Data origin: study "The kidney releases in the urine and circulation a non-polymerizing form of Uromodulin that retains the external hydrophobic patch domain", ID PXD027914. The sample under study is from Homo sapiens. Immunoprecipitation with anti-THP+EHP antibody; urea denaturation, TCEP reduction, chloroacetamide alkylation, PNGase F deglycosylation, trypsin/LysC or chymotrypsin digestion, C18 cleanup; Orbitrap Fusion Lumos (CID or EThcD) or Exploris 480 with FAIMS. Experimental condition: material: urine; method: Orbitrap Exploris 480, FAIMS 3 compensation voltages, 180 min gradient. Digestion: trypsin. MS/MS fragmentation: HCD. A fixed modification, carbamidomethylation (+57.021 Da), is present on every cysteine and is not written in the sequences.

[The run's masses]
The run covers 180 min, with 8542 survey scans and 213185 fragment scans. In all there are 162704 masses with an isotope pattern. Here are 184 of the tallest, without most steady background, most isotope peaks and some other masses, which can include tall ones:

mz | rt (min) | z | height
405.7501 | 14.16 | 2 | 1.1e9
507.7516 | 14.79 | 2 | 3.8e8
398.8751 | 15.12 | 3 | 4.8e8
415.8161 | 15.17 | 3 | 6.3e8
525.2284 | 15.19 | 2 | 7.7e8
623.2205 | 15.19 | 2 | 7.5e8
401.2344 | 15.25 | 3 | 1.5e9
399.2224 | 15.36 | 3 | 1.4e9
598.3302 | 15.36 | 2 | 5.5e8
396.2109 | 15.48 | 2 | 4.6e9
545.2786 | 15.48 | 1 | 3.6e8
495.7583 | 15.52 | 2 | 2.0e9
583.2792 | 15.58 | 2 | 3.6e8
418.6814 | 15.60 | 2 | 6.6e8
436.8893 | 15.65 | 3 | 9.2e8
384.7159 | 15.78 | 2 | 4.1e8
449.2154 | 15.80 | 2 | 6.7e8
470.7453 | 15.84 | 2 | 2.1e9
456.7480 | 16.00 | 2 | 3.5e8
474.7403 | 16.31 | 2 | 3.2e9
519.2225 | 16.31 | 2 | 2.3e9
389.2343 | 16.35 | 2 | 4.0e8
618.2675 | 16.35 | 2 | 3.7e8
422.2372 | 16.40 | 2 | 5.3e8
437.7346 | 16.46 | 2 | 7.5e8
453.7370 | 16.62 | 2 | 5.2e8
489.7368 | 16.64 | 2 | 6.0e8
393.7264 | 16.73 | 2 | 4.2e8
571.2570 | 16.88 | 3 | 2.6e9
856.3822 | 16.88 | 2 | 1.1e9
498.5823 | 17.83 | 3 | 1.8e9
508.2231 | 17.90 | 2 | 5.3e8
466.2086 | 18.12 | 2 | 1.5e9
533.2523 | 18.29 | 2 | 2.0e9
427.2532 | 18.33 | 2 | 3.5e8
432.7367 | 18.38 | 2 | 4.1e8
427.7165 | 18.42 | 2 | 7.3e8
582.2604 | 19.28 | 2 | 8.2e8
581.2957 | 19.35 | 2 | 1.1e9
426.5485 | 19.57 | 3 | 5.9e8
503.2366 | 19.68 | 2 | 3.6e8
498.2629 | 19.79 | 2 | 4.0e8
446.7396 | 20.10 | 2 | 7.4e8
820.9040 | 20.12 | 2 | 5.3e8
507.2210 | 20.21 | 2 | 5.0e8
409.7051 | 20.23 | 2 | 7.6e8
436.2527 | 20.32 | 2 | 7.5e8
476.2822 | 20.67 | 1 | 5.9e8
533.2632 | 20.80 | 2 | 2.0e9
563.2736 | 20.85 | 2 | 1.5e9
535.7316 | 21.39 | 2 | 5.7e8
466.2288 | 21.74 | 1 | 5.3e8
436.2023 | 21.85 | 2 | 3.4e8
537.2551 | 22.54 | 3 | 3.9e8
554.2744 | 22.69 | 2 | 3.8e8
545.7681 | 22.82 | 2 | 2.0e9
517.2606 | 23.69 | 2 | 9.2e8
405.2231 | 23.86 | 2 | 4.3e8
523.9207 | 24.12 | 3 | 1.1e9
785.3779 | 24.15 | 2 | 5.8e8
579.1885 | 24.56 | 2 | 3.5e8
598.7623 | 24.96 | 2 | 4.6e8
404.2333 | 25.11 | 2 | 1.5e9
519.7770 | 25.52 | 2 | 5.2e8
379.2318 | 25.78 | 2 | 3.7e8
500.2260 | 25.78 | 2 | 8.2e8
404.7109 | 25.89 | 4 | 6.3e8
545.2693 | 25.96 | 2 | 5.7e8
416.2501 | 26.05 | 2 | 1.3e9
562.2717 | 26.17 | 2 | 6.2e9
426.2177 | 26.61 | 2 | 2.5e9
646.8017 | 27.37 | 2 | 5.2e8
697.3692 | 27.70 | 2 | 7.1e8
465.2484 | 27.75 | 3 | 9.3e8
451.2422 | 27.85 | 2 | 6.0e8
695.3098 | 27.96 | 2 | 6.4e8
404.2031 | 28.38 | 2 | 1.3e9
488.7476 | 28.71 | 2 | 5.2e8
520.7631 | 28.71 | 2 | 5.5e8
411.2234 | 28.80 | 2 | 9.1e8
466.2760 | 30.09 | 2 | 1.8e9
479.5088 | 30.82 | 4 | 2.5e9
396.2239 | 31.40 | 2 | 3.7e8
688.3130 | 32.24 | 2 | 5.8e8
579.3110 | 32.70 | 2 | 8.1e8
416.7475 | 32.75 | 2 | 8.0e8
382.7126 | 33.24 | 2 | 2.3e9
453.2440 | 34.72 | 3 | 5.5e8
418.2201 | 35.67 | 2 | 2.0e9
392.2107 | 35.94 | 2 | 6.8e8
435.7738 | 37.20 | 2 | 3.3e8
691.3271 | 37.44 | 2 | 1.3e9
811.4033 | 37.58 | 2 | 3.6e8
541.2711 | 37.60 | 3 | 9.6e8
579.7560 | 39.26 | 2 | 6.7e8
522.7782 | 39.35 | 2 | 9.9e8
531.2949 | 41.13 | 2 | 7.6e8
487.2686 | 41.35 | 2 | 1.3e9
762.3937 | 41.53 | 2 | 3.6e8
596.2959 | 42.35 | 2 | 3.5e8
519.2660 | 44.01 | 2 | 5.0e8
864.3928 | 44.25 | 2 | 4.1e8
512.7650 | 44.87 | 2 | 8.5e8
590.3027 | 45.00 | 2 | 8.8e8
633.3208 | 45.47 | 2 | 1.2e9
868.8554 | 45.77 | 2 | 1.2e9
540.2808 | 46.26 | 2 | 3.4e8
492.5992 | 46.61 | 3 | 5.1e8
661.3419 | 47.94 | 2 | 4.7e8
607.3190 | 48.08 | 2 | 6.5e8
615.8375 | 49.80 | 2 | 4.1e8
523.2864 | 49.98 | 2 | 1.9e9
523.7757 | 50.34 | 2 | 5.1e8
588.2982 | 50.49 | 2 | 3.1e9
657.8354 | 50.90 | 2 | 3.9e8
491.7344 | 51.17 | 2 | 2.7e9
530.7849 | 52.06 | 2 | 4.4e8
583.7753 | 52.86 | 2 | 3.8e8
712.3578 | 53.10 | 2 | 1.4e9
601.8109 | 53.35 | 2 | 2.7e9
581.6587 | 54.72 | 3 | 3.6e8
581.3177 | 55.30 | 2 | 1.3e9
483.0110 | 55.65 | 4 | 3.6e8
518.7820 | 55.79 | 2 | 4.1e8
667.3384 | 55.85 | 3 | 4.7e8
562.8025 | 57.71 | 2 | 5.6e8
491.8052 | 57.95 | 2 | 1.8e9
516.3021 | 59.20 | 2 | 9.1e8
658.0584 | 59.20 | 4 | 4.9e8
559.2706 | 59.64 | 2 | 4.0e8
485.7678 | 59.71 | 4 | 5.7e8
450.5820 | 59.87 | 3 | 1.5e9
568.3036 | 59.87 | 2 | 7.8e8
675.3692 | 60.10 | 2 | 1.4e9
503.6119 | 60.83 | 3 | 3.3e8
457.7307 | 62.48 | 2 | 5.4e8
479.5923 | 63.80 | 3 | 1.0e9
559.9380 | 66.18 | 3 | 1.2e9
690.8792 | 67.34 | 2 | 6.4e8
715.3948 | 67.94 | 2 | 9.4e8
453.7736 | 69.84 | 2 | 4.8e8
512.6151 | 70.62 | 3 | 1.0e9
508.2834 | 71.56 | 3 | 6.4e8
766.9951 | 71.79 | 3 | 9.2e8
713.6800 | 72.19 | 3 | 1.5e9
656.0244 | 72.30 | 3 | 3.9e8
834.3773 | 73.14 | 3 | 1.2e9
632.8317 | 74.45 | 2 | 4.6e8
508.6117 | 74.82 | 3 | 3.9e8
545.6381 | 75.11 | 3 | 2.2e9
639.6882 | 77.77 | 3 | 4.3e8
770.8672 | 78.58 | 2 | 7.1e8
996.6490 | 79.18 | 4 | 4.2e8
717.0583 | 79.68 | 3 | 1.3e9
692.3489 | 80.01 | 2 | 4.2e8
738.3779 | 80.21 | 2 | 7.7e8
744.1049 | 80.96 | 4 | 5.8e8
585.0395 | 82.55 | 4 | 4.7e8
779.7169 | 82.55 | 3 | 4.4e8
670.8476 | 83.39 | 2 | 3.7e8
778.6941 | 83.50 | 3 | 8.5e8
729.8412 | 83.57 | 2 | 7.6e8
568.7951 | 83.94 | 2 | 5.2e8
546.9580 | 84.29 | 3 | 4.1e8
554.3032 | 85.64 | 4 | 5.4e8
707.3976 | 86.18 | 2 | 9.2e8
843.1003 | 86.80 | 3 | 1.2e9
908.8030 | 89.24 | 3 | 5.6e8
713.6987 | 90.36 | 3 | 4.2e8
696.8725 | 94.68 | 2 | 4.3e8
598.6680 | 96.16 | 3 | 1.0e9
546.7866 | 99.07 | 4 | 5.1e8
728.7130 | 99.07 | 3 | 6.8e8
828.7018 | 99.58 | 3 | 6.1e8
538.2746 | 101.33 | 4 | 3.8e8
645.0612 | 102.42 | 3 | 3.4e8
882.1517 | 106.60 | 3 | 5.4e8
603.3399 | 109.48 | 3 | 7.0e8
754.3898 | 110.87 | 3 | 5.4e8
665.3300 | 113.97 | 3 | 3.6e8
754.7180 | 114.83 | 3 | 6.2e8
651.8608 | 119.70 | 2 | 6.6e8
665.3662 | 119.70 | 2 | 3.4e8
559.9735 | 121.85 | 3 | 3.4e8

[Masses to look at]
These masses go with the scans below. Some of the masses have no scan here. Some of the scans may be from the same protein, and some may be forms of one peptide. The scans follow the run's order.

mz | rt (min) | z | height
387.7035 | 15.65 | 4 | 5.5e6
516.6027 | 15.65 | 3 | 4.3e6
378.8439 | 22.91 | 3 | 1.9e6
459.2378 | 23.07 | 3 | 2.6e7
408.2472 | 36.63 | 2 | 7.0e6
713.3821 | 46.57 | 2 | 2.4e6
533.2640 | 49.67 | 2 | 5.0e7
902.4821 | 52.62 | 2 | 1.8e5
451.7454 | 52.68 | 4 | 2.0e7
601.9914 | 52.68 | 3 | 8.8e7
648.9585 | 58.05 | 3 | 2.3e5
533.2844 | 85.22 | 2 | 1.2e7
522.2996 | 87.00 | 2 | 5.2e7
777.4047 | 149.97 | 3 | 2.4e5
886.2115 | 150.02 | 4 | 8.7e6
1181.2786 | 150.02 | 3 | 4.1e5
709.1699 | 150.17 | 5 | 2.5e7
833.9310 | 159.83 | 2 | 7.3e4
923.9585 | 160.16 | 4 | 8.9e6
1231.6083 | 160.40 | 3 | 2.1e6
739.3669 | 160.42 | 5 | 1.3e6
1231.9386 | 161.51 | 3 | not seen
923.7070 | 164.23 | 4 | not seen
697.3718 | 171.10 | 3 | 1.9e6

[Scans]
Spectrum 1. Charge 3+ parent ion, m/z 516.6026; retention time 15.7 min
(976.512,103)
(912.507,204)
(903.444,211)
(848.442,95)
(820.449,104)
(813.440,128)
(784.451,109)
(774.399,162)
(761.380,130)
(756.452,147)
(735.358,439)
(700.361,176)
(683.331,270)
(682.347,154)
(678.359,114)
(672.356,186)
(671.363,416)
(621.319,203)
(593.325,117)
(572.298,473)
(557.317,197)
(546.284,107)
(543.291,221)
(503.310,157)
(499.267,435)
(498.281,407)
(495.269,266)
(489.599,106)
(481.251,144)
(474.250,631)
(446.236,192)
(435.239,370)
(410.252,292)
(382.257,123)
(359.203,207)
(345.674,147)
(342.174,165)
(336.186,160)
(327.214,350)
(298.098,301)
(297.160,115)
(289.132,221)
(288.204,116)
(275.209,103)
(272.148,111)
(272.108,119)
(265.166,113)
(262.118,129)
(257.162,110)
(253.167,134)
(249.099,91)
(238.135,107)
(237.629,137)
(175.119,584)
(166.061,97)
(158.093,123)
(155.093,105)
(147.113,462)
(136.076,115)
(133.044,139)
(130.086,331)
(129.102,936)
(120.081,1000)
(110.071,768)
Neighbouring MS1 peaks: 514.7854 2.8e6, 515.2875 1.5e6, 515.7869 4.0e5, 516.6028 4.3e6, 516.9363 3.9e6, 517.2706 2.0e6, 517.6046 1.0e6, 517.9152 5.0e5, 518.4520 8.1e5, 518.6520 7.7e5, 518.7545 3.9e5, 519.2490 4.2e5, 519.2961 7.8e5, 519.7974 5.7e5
Putative IDs:
1. RLGM[Oxidation]FNIQHCKK (prob. 99%)
Assigned peaks: 110.071 (immonium H), 120.081 (immonium F), 129.102 (y1-18), 130.086 (y1-17), 133.044 (immonium C(cam)), 147.113 (y1), 237.629 (b4^2), 253.167 (b2-17), 262.118 (internal FN), 275.209 (y2), 289.132 (internal CK), 298.098 (internal HC), 327.214 (b3), 410.252 (b4-64), 435.239 (y3), 474.250 (b4), 495.269 (precursor-64^3), 557.317 (b5-64), 572.298 (y4), 593.325 (a5), 621.319 (b5), 671.363 (b6-64), 683.331 (y5-17), 700.361 (y5), 735.358 (b6), 774.399 (precursor^2), 784.451 (b7-64), 813.440 (y6), 820.449 (a7), 848.442 (b7), 912.507 (b8-64), 976.512 (b8)

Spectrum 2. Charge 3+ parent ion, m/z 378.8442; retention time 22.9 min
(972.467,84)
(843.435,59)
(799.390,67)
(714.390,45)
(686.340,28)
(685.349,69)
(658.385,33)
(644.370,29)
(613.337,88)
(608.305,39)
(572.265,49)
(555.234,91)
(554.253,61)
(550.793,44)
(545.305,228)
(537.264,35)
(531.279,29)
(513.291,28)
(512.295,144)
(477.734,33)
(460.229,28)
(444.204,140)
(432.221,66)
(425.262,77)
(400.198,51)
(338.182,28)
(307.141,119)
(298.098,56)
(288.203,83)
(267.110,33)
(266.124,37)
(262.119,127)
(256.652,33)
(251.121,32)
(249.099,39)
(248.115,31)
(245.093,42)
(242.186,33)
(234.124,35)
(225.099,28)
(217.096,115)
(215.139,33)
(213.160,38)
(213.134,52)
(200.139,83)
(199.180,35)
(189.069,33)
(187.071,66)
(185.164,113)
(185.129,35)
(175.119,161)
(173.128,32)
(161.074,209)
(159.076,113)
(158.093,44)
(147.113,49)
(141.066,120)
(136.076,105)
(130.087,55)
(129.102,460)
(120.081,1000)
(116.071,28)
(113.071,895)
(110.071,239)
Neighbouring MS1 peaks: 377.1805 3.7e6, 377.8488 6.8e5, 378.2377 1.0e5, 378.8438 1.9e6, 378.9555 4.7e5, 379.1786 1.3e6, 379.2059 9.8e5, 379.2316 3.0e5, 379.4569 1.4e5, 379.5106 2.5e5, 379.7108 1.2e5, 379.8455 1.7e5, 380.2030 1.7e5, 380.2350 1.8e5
Putative IDs:
1. GMFNIQHCK (prob. 99%)
Assigned peaks: 110.071 (immonium H), 120.081 (immonium F), 129.102 (y1-18), 130.087 (y1-17), 147.113 (y1), 161.074 (a2), 189.069 (b2), 307.141 (y2), 400.198 (y6^2), 444.204 (y3), 554.253 (y4-18), 555.234 (y4-17), 572.265 (y4), 685.349 (y5), 799.390 (y6)

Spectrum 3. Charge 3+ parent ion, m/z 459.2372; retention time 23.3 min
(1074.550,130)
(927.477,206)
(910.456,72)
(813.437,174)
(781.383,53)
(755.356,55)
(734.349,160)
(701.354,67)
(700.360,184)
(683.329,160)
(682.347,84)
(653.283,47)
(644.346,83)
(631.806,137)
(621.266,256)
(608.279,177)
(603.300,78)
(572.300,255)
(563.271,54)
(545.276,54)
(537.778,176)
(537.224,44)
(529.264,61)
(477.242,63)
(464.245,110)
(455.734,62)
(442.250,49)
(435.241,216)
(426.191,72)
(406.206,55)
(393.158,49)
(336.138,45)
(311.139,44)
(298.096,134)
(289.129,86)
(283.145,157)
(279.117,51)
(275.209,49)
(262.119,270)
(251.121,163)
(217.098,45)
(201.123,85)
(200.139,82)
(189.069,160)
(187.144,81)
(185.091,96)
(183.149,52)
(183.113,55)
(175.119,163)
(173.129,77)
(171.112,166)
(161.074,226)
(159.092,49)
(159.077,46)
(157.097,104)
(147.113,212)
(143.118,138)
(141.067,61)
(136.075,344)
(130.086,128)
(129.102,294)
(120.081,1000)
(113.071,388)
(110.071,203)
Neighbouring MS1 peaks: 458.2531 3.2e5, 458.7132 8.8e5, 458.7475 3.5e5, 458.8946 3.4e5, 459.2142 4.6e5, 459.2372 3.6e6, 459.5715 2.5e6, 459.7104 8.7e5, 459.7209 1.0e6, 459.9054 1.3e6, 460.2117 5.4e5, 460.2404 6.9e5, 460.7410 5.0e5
Against scan 1, this peptide measures about 172.10 Da lighter. The peaks in common include that scan's y1, y2, y3, y4, y5 and y6. Shifted by that mass: scan 1's b6 to 563.271 (b5 here).
Putative IDs:
1. LGMFNIQHCKK (prob. 99%)
Assigned peaks: 110.071 (immonium H), 120.081 (immonium F), 129.102 (y1-18), 130.086 (y1-17), 143.118 (a2), 147.113 (y1), 161.074 (internal GM-28), 171.112 (b2), 189.069 (internal GM), 251.121 (internal MF-28), 262.119 (internal FN), 275.209 (y2), 279.117 (internal MF), 298.096 (internal HC), 336.138 (internal GMF), 393.158 (internal MFN), 426.191 (internal HCK), 435.241 (y3), 455.734 (y7-17^2), 464.245 (y7^2), 529.264 (y8-17^2), 537.778 (y8^2), 563.271 (b5), 572.300 (y4), 603.300 (y9^2), 631.806 (y10^2), 683.329 (y5-17), 700.360 (y5), 813.437 (y6), 910.456 (y7-17), 927.477 (y7), 1074.550 (y8)

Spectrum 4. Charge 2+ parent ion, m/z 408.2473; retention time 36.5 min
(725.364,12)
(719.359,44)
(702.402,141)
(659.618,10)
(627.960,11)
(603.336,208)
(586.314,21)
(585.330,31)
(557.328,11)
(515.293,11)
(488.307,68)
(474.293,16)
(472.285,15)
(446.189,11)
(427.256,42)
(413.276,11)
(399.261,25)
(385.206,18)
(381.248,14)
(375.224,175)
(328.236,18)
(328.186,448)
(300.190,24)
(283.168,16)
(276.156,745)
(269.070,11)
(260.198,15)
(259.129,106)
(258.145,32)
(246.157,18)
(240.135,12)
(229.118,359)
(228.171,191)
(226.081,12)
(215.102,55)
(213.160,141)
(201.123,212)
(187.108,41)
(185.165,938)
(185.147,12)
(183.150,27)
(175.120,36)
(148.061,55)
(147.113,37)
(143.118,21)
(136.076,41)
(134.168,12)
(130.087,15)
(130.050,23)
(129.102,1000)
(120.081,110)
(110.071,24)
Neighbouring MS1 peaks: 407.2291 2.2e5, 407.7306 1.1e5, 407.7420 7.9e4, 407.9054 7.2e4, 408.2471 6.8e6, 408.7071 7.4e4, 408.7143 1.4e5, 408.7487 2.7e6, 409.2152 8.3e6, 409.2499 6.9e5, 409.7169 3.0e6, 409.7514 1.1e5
Putative IDs:
1. IVDLVKE (prob. 99%)
Assigned peaks: 130.050 (y1-18), 148.061 (y1), 185.165 (a2), 187.108 (internal VD-28), 201.123 (internal DL-28), 213.160 (b2), 215.102 (internal VD), 228.171 (internal VK), 229.118 (internal DL), 258.145 (y2-18), 259.129 (y2-17), 276.156 (y2), 300.190 (a3), 328.186 (b3), 375.224 (y3), 427.256 (internal VDLV), 488.307 (y4), 586.314 (y5-17), 603.336 (y5), 702.402 (y6)

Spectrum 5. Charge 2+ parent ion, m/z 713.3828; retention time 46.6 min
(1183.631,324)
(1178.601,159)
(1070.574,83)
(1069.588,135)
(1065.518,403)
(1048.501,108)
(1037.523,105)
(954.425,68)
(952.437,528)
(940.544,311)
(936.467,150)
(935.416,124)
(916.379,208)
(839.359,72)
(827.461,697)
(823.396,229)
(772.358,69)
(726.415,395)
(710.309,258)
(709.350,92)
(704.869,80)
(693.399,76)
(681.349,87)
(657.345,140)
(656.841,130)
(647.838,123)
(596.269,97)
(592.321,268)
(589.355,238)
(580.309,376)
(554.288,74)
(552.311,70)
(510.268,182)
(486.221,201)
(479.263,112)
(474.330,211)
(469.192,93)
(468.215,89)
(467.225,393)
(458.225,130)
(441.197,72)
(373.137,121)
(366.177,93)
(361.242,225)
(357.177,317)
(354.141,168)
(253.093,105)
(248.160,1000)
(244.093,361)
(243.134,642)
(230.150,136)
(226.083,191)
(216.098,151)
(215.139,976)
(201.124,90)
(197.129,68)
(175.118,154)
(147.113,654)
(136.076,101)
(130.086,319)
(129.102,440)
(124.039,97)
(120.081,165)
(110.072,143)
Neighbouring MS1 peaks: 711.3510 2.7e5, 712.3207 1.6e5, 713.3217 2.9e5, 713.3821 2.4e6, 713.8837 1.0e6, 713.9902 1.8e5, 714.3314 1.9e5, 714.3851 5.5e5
Putative IDs:
1. LENELTHDIITK (prob. 99%)
Assigned peaks: 110.072 (immonium H), 129.102 (y1-18), 130.086 (y1-17), 147.113 (y1), 215.139 (a2), 216.098 (internal EN-28), 226.083 (internal EN-18), 230.150 (y2-18), 243.134 (b2), 244.093 (internal EN), 248.160 (y2), 253.093 (internal HD), 354.141 (internal THD), 357.177 (b3), 361.242 (y3), 366.177 (internal HDI), 373.137 (internal ENE), 458.225 (a4), 467.225 (internal LTHD), 469.192 (b4-17), 474.330 (y4), 479.263 (internal HDII), 486.221 (b4), 589.355 (y5), 592.321 (y10^2), 647.838 (y11-18^2), 656.841 (y11^2), 657.345 (y11^2+i), 704.869 (precursor-17^2), 726.415 (y6), 827.461 (y7), 935.416 (b8-17), 940.544 (y8), 952.437 (b8), 1037.523 (a9), 1048.501 (b9-17), 1065.518 (b9), 1069.588 (y9), 1178.601 (b10), 1183.631 (y10)

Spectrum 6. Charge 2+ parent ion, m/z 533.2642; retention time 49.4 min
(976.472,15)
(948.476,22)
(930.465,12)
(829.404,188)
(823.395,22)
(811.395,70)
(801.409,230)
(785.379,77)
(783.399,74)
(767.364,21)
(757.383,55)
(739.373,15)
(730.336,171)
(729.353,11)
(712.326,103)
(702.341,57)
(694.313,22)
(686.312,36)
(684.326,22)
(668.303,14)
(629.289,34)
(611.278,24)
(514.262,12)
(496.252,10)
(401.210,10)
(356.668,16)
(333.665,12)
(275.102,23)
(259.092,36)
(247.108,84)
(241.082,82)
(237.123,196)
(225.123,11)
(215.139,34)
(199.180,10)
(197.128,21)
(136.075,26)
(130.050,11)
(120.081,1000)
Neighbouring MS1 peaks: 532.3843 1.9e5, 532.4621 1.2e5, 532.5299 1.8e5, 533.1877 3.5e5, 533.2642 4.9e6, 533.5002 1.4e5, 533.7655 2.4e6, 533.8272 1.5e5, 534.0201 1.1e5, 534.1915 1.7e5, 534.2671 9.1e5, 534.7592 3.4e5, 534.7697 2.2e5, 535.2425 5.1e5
Putative IDs:
1. ELDRDTVFA (prob. 99%)
Assigned peaks: 120.081 (immonium F), 215.139 (a2), 225.123 (b2-18), 237.123 (y2), 356.668 (b6-18^2), 496.252 (b4-18), 514.262 (b4), 611.278 (b5-18), 629.289 (b5), 702.341 (a6), 712.326 (b6-18), 730.336 (b6), 801.409 (a7), 811.395 (b7-18), 823.395 (y7), 829.404 (b7), 948.476 (a8), 976.472 (b8)

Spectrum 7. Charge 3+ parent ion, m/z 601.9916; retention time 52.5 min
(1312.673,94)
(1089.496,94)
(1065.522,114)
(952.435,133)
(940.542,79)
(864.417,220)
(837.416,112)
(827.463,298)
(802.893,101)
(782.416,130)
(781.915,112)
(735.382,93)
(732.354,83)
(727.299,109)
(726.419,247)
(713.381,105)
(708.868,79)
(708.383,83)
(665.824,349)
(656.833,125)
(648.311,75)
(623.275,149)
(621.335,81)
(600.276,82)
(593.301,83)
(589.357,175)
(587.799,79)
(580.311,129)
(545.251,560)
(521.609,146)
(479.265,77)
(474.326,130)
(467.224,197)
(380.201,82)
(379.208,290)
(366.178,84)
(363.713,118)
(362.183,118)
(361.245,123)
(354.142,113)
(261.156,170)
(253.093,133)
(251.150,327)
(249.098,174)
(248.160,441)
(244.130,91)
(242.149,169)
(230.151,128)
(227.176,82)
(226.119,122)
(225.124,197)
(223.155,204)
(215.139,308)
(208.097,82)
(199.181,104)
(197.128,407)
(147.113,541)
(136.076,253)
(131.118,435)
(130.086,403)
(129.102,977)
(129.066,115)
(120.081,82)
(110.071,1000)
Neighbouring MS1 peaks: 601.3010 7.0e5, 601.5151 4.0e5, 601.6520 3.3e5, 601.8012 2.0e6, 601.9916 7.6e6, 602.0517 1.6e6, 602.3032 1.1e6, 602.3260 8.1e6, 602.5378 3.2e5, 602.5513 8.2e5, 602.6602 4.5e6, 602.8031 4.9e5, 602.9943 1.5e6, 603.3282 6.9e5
Compared with scan 5, the neutral mass is about 378.20 Da heavier. Recurring here: scan 5's y2, y3, y4, y5, y6, y7, y8 and y11^2. Shifted by that mass: that scan's b2 to 621.335 (b5 here), b3 to 735.382 (b6 here), b4 to 864.417 (b7 here).
Putative IDs:
1. LQHLENELTHDIITK (prob. 99%)
Assigned peaks: 110.071 (immonium H), 129.102 (y1-18), 130.086 (y1-17), 147.113 (y1), 197.128 (internal LT-18), 199.181 (internal II-28), 215.139 (internal LT), 223.155 (internal HL-28), 225.124 (b2-17), 227.176 (internal II), 230.151 (y2-18), 242.149 (b2), 248.160 (y2), 251.150 (internal HL), 253.093 (internal HD), 354.142 (internal THD), 361.245 (y3), 362.183 (b3-17), 363.713 (y6^2), 366.178 (internal HDI), 379.208 (b3), 467.224 (internal LTHD), 474.326 (y4), 521.609 (y13^3), 589.357 (y5), 621.335 (b5), 656.833 (y11^2), 665.824 (b11^2), 713.381 (y12^2), 726.419 (y6), 735.382 (b6), 781.915 (y13^2), 782.416 (y13^2+i), 827.463 (y7), 837.416 (y14-17^2), 864.417 (b7), 940.542 (y8), 1312.673 (y11)

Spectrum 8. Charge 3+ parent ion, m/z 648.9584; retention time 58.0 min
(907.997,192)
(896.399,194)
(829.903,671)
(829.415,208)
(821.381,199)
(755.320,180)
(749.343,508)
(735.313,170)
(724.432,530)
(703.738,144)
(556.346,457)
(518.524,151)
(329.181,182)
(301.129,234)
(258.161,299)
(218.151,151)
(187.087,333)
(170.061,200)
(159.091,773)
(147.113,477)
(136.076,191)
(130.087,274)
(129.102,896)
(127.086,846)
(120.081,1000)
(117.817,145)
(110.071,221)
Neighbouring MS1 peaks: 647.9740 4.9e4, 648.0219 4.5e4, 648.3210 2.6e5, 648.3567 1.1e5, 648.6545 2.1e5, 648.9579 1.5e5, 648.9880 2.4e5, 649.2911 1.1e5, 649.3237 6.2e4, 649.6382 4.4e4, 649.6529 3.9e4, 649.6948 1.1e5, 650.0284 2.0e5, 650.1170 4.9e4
Putative IDs:
1. YHSEAFTVNFGDTEEAK (prob. 90%)
Assigned peaks: 110.071 (immonium H), 120.081 (immonium F), 129.102 (y1-18), 130.087 (y1-17), 136.076 (immonium Y), 147.113 (y1), 218.151 (y2), 301.129 (b2), 329.181 (y3-18), 735.313 (b6), 749.343 (y7), 896.399 (y8)

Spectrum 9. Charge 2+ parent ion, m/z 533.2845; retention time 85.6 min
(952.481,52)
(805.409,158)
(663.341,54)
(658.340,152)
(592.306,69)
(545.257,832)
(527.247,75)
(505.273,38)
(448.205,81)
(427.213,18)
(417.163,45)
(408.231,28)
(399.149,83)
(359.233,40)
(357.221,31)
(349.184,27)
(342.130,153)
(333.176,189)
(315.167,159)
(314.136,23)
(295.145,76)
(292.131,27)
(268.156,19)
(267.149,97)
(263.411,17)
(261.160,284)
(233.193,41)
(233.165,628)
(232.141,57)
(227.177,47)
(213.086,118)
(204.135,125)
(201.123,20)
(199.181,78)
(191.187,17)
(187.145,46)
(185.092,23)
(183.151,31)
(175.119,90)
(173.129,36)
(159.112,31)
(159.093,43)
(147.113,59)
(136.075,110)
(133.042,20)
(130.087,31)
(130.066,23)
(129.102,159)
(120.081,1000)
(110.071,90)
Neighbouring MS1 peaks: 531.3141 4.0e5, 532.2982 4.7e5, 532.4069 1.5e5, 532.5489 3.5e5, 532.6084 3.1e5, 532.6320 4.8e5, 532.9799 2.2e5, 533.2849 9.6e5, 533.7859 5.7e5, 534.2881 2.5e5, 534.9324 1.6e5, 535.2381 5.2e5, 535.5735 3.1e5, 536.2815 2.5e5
Putative IDs:
1. IFFLPDEGK (prob. 99%)
Assigned peaks: 120.081 (immonium F), 129.102 (y1-18), 130.087 (y1-17), 147.113 (y1), 185.092 (internal PD-28), 204.135 (y2), 213.086 (internal PD), 233.165 (a2), 261.160 (b2), 267.149 (internal FF-28), 295.145 (internal FF), 315.167 (y3-18), 333.176 (y3), 342.130 (internal PDE), 399.149 (internal PDEG), 408.231 (b3), 448.205 (y4), 527.247 (y5-18), 545.257 (y5), 658.340 (y6), 805.409 (y7), 952.481 (y8)

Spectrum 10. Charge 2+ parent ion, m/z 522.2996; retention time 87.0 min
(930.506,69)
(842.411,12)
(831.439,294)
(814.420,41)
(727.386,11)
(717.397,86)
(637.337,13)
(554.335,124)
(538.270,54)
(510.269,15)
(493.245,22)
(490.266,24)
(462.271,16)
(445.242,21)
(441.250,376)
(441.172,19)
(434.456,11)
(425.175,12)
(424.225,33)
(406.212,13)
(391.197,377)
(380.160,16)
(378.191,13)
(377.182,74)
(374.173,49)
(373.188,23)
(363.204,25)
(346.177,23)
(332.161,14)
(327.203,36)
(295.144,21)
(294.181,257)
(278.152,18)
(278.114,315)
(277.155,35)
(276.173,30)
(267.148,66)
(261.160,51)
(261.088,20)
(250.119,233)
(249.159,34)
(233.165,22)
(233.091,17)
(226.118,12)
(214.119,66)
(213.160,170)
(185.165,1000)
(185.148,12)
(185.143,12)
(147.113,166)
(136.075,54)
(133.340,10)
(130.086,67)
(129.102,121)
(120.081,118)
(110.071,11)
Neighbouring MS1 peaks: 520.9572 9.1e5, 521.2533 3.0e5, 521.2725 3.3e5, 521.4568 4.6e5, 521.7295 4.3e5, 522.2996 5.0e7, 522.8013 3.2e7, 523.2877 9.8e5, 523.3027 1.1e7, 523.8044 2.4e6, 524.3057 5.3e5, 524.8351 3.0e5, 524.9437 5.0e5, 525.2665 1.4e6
Putative IDs:
1. LVNYIFFK (prob. 99%)
Assigned peaks: 120.081 (immonium F), 129.102 (y1-18), 130.086 (y1-17), 136.075 (immonium Y), 147.113 (y1), 185.165 (a2), 213.160 (b2), 214.119 (internal VN), 233.165 (internal IF-28), 250.119 (internal NY-28), 261.160 (internal IF), 267.148 (internal FF-28), 276.173 (y2-18), 277.155 (y2-17), 278.114 (internal NY), 294.181 (y2), 295.144 (internal FF), 327.203 (b3), 377.182 (internal VNY), 391.197 (internal NYI), 424.225 (y3-17), 441.250 (y3), 462.271 (a4), 490.266 (b4), 538.270 (internal NYIF), 554.335 (y4), 717.397 (y5), 814.420 (y6-17), 831.439 (y6), 930.506 (y7)

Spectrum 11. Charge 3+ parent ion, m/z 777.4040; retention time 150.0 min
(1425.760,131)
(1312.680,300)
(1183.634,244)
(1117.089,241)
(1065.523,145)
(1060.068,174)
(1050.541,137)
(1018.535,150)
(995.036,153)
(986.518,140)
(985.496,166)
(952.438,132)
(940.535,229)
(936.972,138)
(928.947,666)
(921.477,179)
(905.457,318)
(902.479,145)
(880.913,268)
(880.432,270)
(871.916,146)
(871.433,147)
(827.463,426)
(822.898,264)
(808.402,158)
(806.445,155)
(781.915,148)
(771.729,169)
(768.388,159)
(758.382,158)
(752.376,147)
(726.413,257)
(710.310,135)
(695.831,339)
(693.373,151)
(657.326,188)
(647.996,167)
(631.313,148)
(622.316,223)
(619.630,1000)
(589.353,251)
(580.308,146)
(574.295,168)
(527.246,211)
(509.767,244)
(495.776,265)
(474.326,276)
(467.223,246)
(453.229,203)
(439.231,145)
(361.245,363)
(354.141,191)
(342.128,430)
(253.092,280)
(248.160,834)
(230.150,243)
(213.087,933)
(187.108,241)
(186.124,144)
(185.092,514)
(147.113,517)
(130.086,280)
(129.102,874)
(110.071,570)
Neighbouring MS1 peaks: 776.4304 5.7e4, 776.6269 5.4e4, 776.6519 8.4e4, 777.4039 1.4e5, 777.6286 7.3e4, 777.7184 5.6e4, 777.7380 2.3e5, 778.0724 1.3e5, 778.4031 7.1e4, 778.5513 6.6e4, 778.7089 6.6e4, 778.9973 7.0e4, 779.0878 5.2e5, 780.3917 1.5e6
Relative to scan 7, the neutral mass is about 526.24 Da heavier. Recurring here: scan 7's y3, y4, y5, y6, y7, y8, y11 and y13^2. Moved by the same mass, divided by the ion's charge: scan 7's b2 to 768.388 (b7 here), b3 to 905.457 (b8 here), b11^2 to 928.947 (b16^2 here).
Putative IDs:
1. PDEGKLQHLENELTHDIITK (prob. 99%)
Assigned peaks: 110.071 (immonium H), 129.102 (y1-18), 130.086 (y1-17), 147.113 (y1), 185.092 (a2), 186.124 (internal GK), 213.087 (b2), 230.150 (y2-18), 248.160 (y2), 253.092 (internal HD), 342.128 (b3), 354.141 (internal THD), 361.245 (y3), 453.229 (b8^2), 467.223 (internal LTHD), 474.326 (y4), 509.767 (b9^2), 527.246 (b5), 574.295 (b10^2), 589.353 (y5), 622.316 (b6-18), 631.313 (b11^2), 695.831 (b12^2), 726.413 (y6), 752.376 (b13^2), 768.388 (b7), 771.729 (precursor-17^3), 781.915 (y13^2), 827.463 (y7), 871.433 (b15^2), 902.479 (y15^2), 905.457 (b8), 928.947 (b16^2), 940.535 (y8), 985.496 (b17^2), 986.518 (y17-17^2), 995.036 (y17^2), 1018.535 (b9), 1050.541 (y18-18^2), 1117.089 (y19^2), 1183.634 (y10), 1312.680 (y11), 1425.760 (y12)

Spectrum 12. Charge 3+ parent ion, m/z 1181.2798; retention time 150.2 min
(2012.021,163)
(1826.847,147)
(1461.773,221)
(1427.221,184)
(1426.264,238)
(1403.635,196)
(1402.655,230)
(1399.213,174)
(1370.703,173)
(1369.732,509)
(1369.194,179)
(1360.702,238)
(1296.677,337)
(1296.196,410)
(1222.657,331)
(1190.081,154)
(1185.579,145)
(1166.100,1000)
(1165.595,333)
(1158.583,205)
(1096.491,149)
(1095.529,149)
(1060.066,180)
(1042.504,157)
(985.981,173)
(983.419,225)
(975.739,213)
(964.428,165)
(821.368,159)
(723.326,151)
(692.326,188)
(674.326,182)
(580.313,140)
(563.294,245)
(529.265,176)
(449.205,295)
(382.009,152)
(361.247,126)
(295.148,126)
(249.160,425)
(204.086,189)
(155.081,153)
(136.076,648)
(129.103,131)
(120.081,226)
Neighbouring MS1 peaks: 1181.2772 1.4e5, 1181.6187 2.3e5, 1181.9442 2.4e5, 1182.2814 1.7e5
Putative IDs:
1. YLGNATAIFFLPDEGKLQHLEN[Deamidated]ELTHDIITK (prob. 45%)
2. YLGNATAIFFLPDEGKLQ[Deamidated]HLENELTHDIITK (prob. 15%)
These differ only in where the modification sits.
Assigned peaks, assuming the first: 120.081 (immonium F), 129.103 (y1-18), 136.076 (immonium Y), 249.160 (a2), 295.148 (internal FF), 361.247 (y3), 674.326 (b7-17), 1060.066 (y18^2), 1166.100 (y20^2), 1222.657 (y21^2), 1296.196 (y22^2), 1360.702 (y23-18^2), 1369.732 (y23^2), 1426.264 (y24^2), 1461.773 (y25^2)

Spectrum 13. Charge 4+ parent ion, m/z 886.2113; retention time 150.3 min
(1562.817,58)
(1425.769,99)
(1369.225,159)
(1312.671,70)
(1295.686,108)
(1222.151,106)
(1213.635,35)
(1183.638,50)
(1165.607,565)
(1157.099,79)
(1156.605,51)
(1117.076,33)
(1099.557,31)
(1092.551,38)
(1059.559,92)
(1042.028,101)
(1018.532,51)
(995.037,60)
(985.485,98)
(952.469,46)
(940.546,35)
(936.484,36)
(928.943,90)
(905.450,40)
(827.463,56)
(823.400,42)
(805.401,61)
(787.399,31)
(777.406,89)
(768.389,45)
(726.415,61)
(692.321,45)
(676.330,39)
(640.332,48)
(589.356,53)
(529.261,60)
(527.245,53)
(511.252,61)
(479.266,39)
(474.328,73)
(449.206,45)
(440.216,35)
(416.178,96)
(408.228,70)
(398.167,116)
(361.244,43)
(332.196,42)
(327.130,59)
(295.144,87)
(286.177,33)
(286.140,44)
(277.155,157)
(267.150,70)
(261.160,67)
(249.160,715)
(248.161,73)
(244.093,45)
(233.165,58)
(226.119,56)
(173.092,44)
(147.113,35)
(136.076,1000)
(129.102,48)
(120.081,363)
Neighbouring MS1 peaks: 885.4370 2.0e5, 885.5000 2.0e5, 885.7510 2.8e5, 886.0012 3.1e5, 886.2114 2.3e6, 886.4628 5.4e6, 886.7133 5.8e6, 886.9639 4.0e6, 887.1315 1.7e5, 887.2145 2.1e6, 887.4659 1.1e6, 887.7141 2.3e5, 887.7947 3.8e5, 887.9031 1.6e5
Against scan 11, this peptide measures about 1211.63 Da heavier. Shared peaks include that scan's y6, y7, y8, y10, y11, y12, y17^2 and y19^2.
Putative IDs:
1. YLGN[Deamidated]ATAIFFLPDEGKLQHLENELTHDIITK (prob. 95%)
Assigned peaks: 120.081 (immonium F), 129.102 (y1-18), 136.076 (immonium Y), 147.113 (y1), 173.092 (internal AT), 233.165 (internal IF-28), 244.093 (internal EN), 248.161 (y2), 249.160 (a2), 261.160 (internal IF), 267.150 (internal FF-28), 277.155 (b2), 286.140 (internal LGN[Deamidated]), 286.177 (y5-18^2), 295.144 (internal FF), 332.196 (internal AIF), 361.244 (y3), 408.228 (internal IFF), 449.206 (b4), 474.328 (y4), 479.266 (internal AIFF), 527.245 (internal PDEGK), 589.356 (y5), 640.332 (internal PDEGKL), 692.321 (b7), 726.415 (y6), 777.406 (y20^3), 787.399 (b8-18), 805.401 (b8), 827.463 (y7), 940.546 (y8), 952.469 (b9), 995.037 (y17^2), 1059.559 (y18^2), 1099.557 (b10), 1117.076 (y19^2), 1156.605 (y20-18^2), 1157.099 (y20-17^2), 1165.607 (y20^2), 1183.638 (y10), 1213.635 (y21-17^2), 1222.151 (y21^2), 1295.686 (y22^2), 1312.671 (y11), 1369.225 (y23^2), 1425.769 (y12), 1562.817 (y13)

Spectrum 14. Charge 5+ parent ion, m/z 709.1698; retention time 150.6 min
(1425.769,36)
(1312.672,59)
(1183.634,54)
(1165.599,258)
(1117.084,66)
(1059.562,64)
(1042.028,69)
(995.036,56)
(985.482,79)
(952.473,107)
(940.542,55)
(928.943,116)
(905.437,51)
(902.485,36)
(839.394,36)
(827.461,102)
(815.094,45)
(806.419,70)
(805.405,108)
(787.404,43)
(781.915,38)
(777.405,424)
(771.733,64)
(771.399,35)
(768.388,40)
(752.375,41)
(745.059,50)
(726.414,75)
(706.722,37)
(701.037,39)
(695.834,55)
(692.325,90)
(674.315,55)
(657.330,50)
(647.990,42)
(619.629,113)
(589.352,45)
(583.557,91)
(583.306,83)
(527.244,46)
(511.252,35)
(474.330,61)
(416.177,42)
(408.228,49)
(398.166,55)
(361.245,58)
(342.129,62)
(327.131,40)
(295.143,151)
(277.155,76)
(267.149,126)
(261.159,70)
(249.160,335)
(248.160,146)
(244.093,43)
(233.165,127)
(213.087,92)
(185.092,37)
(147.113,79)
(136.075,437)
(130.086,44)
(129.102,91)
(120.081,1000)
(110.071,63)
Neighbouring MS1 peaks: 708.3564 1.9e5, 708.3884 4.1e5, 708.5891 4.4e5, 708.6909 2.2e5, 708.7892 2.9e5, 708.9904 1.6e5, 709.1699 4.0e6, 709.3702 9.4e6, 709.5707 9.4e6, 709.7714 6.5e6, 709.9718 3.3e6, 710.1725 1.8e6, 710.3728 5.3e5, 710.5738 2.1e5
The same neutral mass as scan 13, at another charge and at about the same time. Shared peaks include that scan's y10, y11, y12, y17^2, y18^2, y19^2, y20^2 and y20^3.
Putative IDs:
1. YLGN[Deamidated]ATAIFFLPDEGKLQHLENELTHDIITK (prob. 90%)
Assigned peaks: 110.071 (immonium H), 120.081 (immonium F), 129.102 (y1-18), 130.086 (y1-17), 136.075 (immonium Y), 147.113 (y1), 185.092 (internal PD-28), 213.087 (internal PD), 233.165 (internal IF-28), 244.093 (internal EN), 248.160 (y2), 249.160 (a2), 261.159 (internal IF), 267.149 (internal FF-28), 277.155 (b2), 295.143 (internal FF), 342.129 (internal PDE), 361.245 (y3), 408.228 (internal IFF), 474.330 (y4), 527.244 (internal PDEGK), 583.306 (y10-18^2), 589.352 (y5), 674.315 (b7-18), 692.325 (b7), 706.722 (y18^3), 726.414 (y6), 745.059 (y19^3), 777.405 (y20^3), 781.915 (y13^2), 787.404 (b8-18), 805.405 (b8), 815.094 (y21^3), 827.461 (y7), 902.485 (y15^2), 940.542 (y8), 952.473 (b9), 995.036 (y17^2), 1059.562 (y18^2), 1117.084 (y19^2), 1165.599 (y20^2), 1183.634 (y10), 1312.672 (y11), 1425.769 (y12)

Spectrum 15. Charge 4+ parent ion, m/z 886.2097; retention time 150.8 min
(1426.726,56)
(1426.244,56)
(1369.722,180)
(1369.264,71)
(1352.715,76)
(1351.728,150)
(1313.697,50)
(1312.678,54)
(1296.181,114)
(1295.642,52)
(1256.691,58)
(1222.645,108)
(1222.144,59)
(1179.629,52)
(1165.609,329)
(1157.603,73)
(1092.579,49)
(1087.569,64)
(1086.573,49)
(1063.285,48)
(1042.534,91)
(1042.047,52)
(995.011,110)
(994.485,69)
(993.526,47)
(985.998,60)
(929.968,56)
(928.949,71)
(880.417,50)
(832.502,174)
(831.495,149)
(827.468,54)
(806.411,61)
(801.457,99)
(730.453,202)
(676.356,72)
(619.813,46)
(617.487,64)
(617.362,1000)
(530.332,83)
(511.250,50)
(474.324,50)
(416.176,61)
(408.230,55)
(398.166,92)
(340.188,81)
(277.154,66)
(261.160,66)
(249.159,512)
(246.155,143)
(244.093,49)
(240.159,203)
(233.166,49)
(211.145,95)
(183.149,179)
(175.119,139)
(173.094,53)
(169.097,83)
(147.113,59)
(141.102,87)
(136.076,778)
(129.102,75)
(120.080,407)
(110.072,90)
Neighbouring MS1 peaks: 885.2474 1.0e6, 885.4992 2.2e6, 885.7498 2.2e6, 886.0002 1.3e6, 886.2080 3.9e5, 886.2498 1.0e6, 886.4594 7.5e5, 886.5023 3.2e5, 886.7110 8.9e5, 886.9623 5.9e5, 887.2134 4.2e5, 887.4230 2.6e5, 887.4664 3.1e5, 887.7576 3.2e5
Putative IDs: unidentified

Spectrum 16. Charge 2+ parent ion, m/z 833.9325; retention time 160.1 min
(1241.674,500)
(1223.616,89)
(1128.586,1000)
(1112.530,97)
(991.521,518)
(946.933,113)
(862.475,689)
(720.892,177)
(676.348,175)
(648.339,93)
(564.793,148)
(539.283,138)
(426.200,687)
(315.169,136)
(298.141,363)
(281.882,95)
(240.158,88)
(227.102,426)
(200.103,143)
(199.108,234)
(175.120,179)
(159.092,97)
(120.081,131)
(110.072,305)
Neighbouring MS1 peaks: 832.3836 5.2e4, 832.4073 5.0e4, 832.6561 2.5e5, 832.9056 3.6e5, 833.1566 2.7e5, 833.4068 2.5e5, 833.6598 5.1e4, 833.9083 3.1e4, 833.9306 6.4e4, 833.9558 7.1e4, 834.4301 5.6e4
Putative IDs:
1. PEAQIHEGFQELLR (prob. 99%)
Assigned peaks: 110.072 (immonium H), 120.081 (immonium F), 175.120 (y1), 199.108 (a2), 200.103 (internal AQ), 227.102 (b2), 298.141 (b3), 426.200 (b4), 539.283 (b5), 564.793 (y9^2), 676.348 (b6), 720.892 (y12^2), 862.475 (y7), 991.521 (y8), 1128.586 (y9), 1241.674 (y10)

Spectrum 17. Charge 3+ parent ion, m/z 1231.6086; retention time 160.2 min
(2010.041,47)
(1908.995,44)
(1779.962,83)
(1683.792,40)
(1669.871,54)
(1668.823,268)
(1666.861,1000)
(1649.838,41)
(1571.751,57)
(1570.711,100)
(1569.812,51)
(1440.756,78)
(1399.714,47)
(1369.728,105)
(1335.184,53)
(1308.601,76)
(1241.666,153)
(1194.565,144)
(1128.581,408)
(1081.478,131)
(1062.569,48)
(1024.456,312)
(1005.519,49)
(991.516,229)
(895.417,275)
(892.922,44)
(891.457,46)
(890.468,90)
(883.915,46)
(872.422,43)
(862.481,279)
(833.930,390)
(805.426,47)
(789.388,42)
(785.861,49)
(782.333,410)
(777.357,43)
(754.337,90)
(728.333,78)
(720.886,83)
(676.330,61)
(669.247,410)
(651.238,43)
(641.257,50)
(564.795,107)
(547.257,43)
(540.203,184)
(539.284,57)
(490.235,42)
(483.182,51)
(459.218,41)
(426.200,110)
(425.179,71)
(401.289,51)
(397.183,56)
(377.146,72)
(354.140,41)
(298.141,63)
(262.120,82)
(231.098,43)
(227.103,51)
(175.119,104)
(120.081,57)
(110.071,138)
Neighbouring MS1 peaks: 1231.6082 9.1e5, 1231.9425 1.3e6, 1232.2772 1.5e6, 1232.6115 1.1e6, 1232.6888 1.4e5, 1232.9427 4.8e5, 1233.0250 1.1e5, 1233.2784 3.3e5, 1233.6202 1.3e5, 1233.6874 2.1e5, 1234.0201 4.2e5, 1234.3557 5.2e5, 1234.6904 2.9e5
Against scan 16, the neutral mass is about 2025.95 Da heavier. Shared peaks include scan 16's y1, y7, y8, y9, y9^2, y10 and y12^2.
Putative IDs:
1. ADTHDEILEGLNFN[Deamidated]LTEIPEAQIHEGFQELLR (prob. 95%)
Assigned peaks: 110.071 (immonium H), 120.081 (immonium F), 175.119 (y1), 227.103 (internal PE), 231.098 (internal TE), 262.120 (internal NF), 298.141 (internal PEA), 354.140 (internal DTH), 377.146 (internal NFN[Deamidated]), 397.183 (a4), 401.289 (y3), 425.179 (b4), 426.200 (internal PEAQ), 483.182 (internal THDE), 539.284 (internal PEAQI), 540.203 (b5), 564.795 (y9^2), 641.257 (a6), 651.238 (b6-18), 669.247 (b6), 720.886 (y12^2), 728.333 (b13^2), 754.337 (a7), 782.333 (b7), 785.861 (b14^2), 833.930 (y14^2), 862.481 (y7), 883.915 (b16-18^2), 890.468 (y15^2), 892.922 (b16^2), 895.417 (b8), 991.516 (y8), 1005.519 (y17^2), 1024.456 (b9), 1081.478 (b10), 1128.581 (y9), 1194.565 (b11), 1241.666 (y10), 1308.601 (b12), 1335.184 (y23^2), 1369.728 (y11), 1399.714 (y24^2), 1440.756 (y12), 1569.812 (y13), 1570.711 (b14), 1649.838 (y14-17), 1666.861 (y14), 1683.792 (b15), 1779.962 (y15), 1908.995 (y16), 2010.041 (y17)

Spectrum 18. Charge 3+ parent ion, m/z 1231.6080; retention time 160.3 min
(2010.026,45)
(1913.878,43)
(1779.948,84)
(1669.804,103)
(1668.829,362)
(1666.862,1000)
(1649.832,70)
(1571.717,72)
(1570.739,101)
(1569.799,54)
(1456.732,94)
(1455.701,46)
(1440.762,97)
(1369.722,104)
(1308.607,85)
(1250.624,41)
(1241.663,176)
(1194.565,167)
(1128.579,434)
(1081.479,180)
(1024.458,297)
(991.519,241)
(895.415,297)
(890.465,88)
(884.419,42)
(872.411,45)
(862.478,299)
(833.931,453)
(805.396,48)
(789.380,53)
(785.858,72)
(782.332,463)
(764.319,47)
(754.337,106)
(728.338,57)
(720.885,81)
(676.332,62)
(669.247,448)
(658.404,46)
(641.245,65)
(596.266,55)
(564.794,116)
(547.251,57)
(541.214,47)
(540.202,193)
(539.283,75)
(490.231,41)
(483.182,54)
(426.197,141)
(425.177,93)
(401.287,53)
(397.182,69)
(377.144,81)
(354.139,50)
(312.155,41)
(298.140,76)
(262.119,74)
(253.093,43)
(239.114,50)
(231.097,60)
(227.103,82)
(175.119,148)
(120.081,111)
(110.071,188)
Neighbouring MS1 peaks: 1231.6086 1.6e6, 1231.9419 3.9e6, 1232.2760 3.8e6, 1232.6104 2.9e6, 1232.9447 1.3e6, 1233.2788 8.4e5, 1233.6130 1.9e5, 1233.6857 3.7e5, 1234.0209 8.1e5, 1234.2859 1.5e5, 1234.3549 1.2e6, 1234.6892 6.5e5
Same precursor as scan 17 and at about the same time. Shared peaks include scan 17's y12, y12^2, y13, y14, y14^2, y15, y15^2 and y17.
Putative IDs:
1. ADTHDEILEGLNFN[Deamidated]LTEIPEAQIHEGFQELLR (prob. 95%)
Assigned peaks: 110.071 (immonium H), 120.081 (immonium F), 175.119 (y1), 227.103 (internal PE), 231.097 (internal TE), 239.114 (internal TH), 253.093 (internal HD), 262.119 (internal NF), 298.140 (internal PEA), 354.139 (internal DTH), 377.144 (internal NFN[Deamidated]), 397.182 (a4), 401.287 (y3), 425.177 (b4), 426.197 (internal PEAQ), 483.182 (internal THDE), 490.231 (internal LNFN[Deamidated]), 539.283 (internal PEAQI), 540.202 (b5), 564.794 (y9^2), 669.247 (b6), 720.885 (y12^2), 728.338 (b13^2), 754.337 (a7), 764.319 (b7-18), 782.332 (b7), 785.858 (b14^2), 833.931 (y14^2), 862.478 (y7), 890.465 (y15^2), 895.415 (b8), 991.519 (y8), 1024.458 (b9), 1081.479 (b10), 1128.579 (y9), 1194.565 (b11), 1241.663 (y10), 1308.607 (b12), 1369.722 (y11), 1440.762 (y12), 1569.799 (y13), 1649.832 (y14-17), 1666.862 (y14), 1779.948 (y15), 1913.878 (b17), 2010.026 (y17)

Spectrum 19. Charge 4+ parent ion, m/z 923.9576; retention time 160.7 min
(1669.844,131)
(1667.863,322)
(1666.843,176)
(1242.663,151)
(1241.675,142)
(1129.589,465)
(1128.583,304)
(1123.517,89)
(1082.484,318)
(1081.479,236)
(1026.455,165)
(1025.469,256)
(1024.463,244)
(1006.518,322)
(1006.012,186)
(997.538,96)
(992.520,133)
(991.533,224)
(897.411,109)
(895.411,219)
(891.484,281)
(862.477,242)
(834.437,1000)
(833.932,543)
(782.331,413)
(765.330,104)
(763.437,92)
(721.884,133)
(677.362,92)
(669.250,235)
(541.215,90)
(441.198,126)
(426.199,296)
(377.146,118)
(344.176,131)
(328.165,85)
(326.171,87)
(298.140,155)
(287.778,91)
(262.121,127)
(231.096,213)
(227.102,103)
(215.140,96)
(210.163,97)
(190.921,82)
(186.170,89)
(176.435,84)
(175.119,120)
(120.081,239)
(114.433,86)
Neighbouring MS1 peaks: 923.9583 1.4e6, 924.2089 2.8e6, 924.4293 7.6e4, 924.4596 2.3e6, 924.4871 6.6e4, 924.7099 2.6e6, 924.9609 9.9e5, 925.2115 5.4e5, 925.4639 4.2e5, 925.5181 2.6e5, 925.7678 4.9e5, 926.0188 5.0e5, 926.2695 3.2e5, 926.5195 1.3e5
Putative IDs:
1. ADTHDEILEGLNFN[Deamidated]LTEIPEAQIHEGFQELLR (prob. 15%)
2. ADTHDEILEGLN[Deamidated]FNLTEIPEAQIHEGFQELLR (prob. 15%)
3. ADTHDEILEGLNFNLTEIPEAQ[Deamidated]IHEGFQELLR (prob. 10%)
These differ only in where the modification sits.
Assigned peaks, assuming the first: 120.081 (immonium F), 175.119 (y1), 298.140 (internal PEA), 377.146 (internal NFN[Deamidated]), 426.199 (internal PEAQ), 669.250 (b6), 782.331 (b7), 833.932 (y14^2), 834.437 (y14^2+i), 862.477 (y7), 895.411 (b8), 991.533 (y8), 1024.463 (b9), 1025.469 (b9+i), 1081.479 (b10), 1082.484 (b10+i), 1128.583 (y9), 1241.675 (y10), 1666.843 (y14)

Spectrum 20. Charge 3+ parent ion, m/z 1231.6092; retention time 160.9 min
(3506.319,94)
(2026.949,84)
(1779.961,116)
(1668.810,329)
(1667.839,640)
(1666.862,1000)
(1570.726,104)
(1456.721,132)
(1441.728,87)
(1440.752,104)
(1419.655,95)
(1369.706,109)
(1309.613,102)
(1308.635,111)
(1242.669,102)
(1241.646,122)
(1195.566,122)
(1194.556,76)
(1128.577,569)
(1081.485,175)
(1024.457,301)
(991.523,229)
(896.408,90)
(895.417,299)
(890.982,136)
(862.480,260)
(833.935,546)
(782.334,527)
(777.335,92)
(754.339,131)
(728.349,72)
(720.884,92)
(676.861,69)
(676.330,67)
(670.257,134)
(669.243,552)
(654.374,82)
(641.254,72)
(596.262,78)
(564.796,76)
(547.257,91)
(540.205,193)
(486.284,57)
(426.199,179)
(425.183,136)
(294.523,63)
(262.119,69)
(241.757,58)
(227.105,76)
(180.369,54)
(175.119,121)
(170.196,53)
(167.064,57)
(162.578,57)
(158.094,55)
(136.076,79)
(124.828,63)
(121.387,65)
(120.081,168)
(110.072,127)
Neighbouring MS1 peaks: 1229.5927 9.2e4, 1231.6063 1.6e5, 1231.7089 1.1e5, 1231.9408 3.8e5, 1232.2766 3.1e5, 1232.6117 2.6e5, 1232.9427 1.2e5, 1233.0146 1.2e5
Putative IDs:
1. ADTHDEILEGLN[Deamidated]FNLTEIPEAQIHEGFQELLR (prob. 45%)
2. ADTHDEILEGLNFN[Deamidated]LTEIPEAQIHEGFQELLR (prob. 45%)
These differ only in where the modification sits.
Assigned peaks, assuming the first: 110.072 (immonium H), 120.081 (immonium F), 158.094 (y1-17), 175.119 (y1), 227.105 (internal PE), 262.119 (internal FN), 425.183 (b4), 426.199 (internal PEAQ), 540.205 (b5), 564.796 (y9^2), 641.254 (a6), 669.243 (b6), 676.861 (y11-17^2), 720.884 (y12^2), 754.339 (a7), 777.335 (b14-17^2), 782.334 (b7), 833.935 (y14^2), 862.480 (y7), 895.417 (b8), 991.523 (y8), 1024.457 (b9), 1081.485 (b10), 1128.577 (y9), 1194.556 (b11), 1241.646 (y10), 1309.613 (b12), 1369.706 (y11), 1440.752 (y12), 1570.726 (b14), 1666.862 (y14), 1779.961 (y15), 2026.949 (b18)

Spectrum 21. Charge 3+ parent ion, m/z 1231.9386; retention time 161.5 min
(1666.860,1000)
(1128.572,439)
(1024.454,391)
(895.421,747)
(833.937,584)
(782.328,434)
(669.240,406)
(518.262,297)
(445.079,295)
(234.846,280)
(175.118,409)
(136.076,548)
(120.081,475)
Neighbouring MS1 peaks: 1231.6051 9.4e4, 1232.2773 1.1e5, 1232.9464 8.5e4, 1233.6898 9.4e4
Putative IDs:
1. ADTHDEILEGLNFN[Deamidated]LTEIPEAQIHEGFQELLR at M+1 (prob. 25%)
2. ADTHDEILEGLN[Deamidated]FNLTEIPEAQIHEGFQELLR at M+1 (prob. 25%)
3. ADTHDEILEGLN[Deamidated]FN[Deamidated]LTEIPEAQIHEGFQELLR (prob. 10%)
A deamidated peptide is hard to tell from a heavier isotope of the unmodified one.
Assigned peaks, assuming the first: 120.081 (immonium F), 175.118 (y1), 518.262 (internal FQEL), 669.240 (b6), 782.328 (b7), 833.937 (y14^2), 895.421 (b8), 1024.454 (b9), 1128.572 (y9), 1666.860 (y14)

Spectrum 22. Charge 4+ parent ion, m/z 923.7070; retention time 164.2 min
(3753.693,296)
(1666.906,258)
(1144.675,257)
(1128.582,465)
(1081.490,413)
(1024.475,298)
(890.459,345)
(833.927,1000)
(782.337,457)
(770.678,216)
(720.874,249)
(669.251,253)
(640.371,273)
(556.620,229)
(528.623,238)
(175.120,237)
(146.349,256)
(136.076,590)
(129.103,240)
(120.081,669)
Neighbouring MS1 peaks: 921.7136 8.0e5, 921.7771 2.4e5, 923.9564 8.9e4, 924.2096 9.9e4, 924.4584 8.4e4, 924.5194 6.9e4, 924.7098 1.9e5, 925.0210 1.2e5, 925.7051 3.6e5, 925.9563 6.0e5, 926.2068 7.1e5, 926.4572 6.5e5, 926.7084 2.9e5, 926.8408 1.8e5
Compared with scan 18, the neutral mass is about 1.00 Da lighter. Recurring here: that scan's b7, b9, b10, y1, y9, y12^2, y14^2 and y15^2.
Putative IDs:
1. ADTHDEILEGLNFNLTEIPEAQIHEGFQELLR (prob. 90%)
Assigned peaks: 120.081 (immonium F), 175.120 (y1), 640.371 (y5-18), 669.251 (b6), 720.874 (y12^2), 782.337 (b7), 833.927 (y14^2), 890.459 (y15^2), 1024.475 (b9), 1081.490 (b10), 1128.582 (y9)

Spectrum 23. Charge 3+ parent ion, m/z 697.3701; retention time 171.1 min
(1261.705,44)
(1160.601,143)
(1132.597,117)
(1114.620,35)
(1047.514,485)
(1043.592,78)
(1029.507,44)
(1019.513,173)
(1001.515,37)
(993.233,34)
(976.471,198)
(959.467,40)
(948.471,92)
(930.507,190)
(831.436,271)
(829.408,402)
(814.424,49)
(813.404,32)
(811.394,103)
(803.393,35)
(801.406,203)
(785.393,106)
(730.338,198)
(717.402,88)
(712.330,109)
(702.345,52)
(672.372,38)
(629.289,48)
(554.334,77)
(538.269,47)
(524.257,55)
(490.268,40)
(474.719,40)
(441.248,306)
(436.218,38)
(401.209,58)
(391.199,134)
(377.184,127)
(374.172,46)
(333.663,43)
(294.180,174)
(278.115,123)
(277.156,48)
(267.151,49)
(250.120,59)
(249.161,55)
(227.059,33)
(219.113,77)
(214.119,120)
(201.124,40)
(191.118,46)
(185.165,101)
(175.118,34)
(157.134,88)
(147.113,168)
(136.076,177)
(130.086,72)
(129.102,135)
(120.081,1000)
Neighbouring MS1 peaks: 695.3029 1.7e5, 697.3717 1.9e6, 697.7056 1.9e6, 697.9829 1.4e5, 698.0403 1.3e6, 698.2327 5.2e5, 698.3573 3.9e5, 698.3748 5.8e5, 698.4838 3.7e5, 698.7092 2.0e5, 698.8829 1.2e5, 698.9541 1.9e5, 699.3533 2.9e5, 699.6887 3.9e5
Compared with scan 6, the neutral mass is about 1024.57 Da heavier. The peaks in common include scan 6's b5, b6, b7 and b8. Shifted by that mass: scan 6's y2 to 1261.705 (y10 here).
Putative IDs:
1. ELDRDTVFALVNYIFFK (prob. 99%)
Assigned peaks: 120.081 (immonium F), 129.102 (y1-18), 130.086 (y1-17), 136.076 (immonium Y), 147.113 (y1), 191.118 (internal FA-28), 201.124 (internal TV), 214.119 (internal VN), 219.113 (internal FA), 250.120 (internal NY-28), 277.156 (y2-17), 278.115 (internal NY), 294.180 (y2), 377.184 (internal VNY), 391.199 (internal NYI), 441.248 (y3), 490.268 (internal LVNY), 524.257 (b9^2), 538.269 (internal NYIF), 554.334 (y4), 629.289 (b5), 672.372 (y11-17^2), 702.345 (a6), 712.330 (b6-18), 717.402 (y5), 730.338 (b6), 801.406 (a7), 811.394 (b7-18), 814.424 (y6-17), 829.408 (b7), 831.436 (y6), 930.507 (y7), 976.471 (b8), 1019.513 (a9), 1029.507 (b9-18), 1043.592 (y8), 1047.514 (b9), 1114.620 (y9), 1132.597 (a10), 1160.601 (b10), 1261.705 (y10)

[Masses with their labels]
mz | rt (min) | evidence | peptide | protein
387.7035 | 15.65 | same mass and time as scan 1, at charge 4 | RLGM[Oxidation]FNIQHCKK | SERPINA1
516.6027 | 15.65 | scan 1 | RLGM[Oxidation]FNIQHCKK | SERPINA1
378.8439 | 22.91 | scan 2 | GMFNIQHCK | SERPINA1
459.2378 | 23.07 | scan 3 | LGMFNIQHCKK | SERPINA1
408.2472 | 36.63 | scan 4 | IVDLVKE | SERPINA1
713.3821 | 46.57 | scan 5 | LENELTHDIITK | SERPINA1
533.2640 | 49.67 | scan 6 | ELDRDTVFA | SERPINA1
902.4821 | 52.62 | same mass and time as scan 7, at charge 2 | LQHLENELTHDIITK | SERPINA1
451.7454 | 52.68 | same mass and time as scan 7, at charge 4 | LQHLENELTHDIITK | SERPINA1
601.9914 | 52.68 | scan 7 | LQHLENELTHDIITK | SERPINA1
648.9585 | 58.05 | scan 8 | YHSEAFTVNFGDTEEAK | SERPINA1
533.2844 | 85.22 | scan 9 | IFFLPDEGK | SERPINA1
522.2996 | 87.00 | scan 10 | LVNYIFFK | SERPINA1 (or a close relative)
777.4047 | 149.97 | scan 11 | PDEGKLQHLENELTHDIITK | SERPINA1
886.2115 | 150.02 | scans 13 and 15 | YLGN[Deamidated]ATAIFFLPDEGKLQHLENELTHDIITK | SERPINA1
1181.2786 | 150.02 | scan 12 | YLGNATAIFFLPDEGKLQHLEN[Deamidated]ELTHDIITK (only a guess) | SERPINA1, if the peptide is right
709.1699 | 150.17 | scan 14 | YLGN[Deamidated]ATAIFFLPDEGKLQHLENELTHDIITK | SERPINA1
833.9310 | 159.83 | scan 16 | PEAQIHEGFQELLR | SERPINA1
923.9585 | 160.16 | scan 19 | ADTHDEILEGLNFN[Deamidated]LTEIPEAQIHEGFQELLR (only a guess) | SERPINA1, if the peptide is right
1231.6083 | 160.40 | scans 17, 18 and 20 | ADTHDEILEGLNFN[Deamidated]LTEIPEAQIHEGFQELLR | SERPINA1
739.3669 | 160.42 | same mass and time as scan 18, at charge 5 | ADTHDEILEGLNFN[Deamidated]LTEIPEAQIHEGFQELLR | SERPINA1
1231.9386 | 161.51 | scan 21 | ADTHDEILEGLNFN[Deamidated]LTEIPEAQIHEGFQELLR at M+1 (only a guess) | SERPINA1, if the peptide is right
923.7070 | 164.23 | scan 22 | ADTHDEILEGLNFNLTEIPEAQIHEGFQELLR | SERPINA1
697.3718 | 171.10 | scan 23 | ELDRDTVFALVNYIFFK | SERPINA1

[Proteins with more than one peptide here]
- Scans 1, 2, 3, 4, 5, 6, 7, 8, 9, 10, 11, 13, 14, 16, 17, 18, 20, 22 and 23: 15 peptides of Alpha-1-antitrypsin (SERPINA1, P01009). These scans cover residues 94-125, 162-178, 193-215, 247-258 and 268-298 of its 418 residues. 1 of the peptides could also come from a close relative. Scans 12, 19 and 21 may belong here too.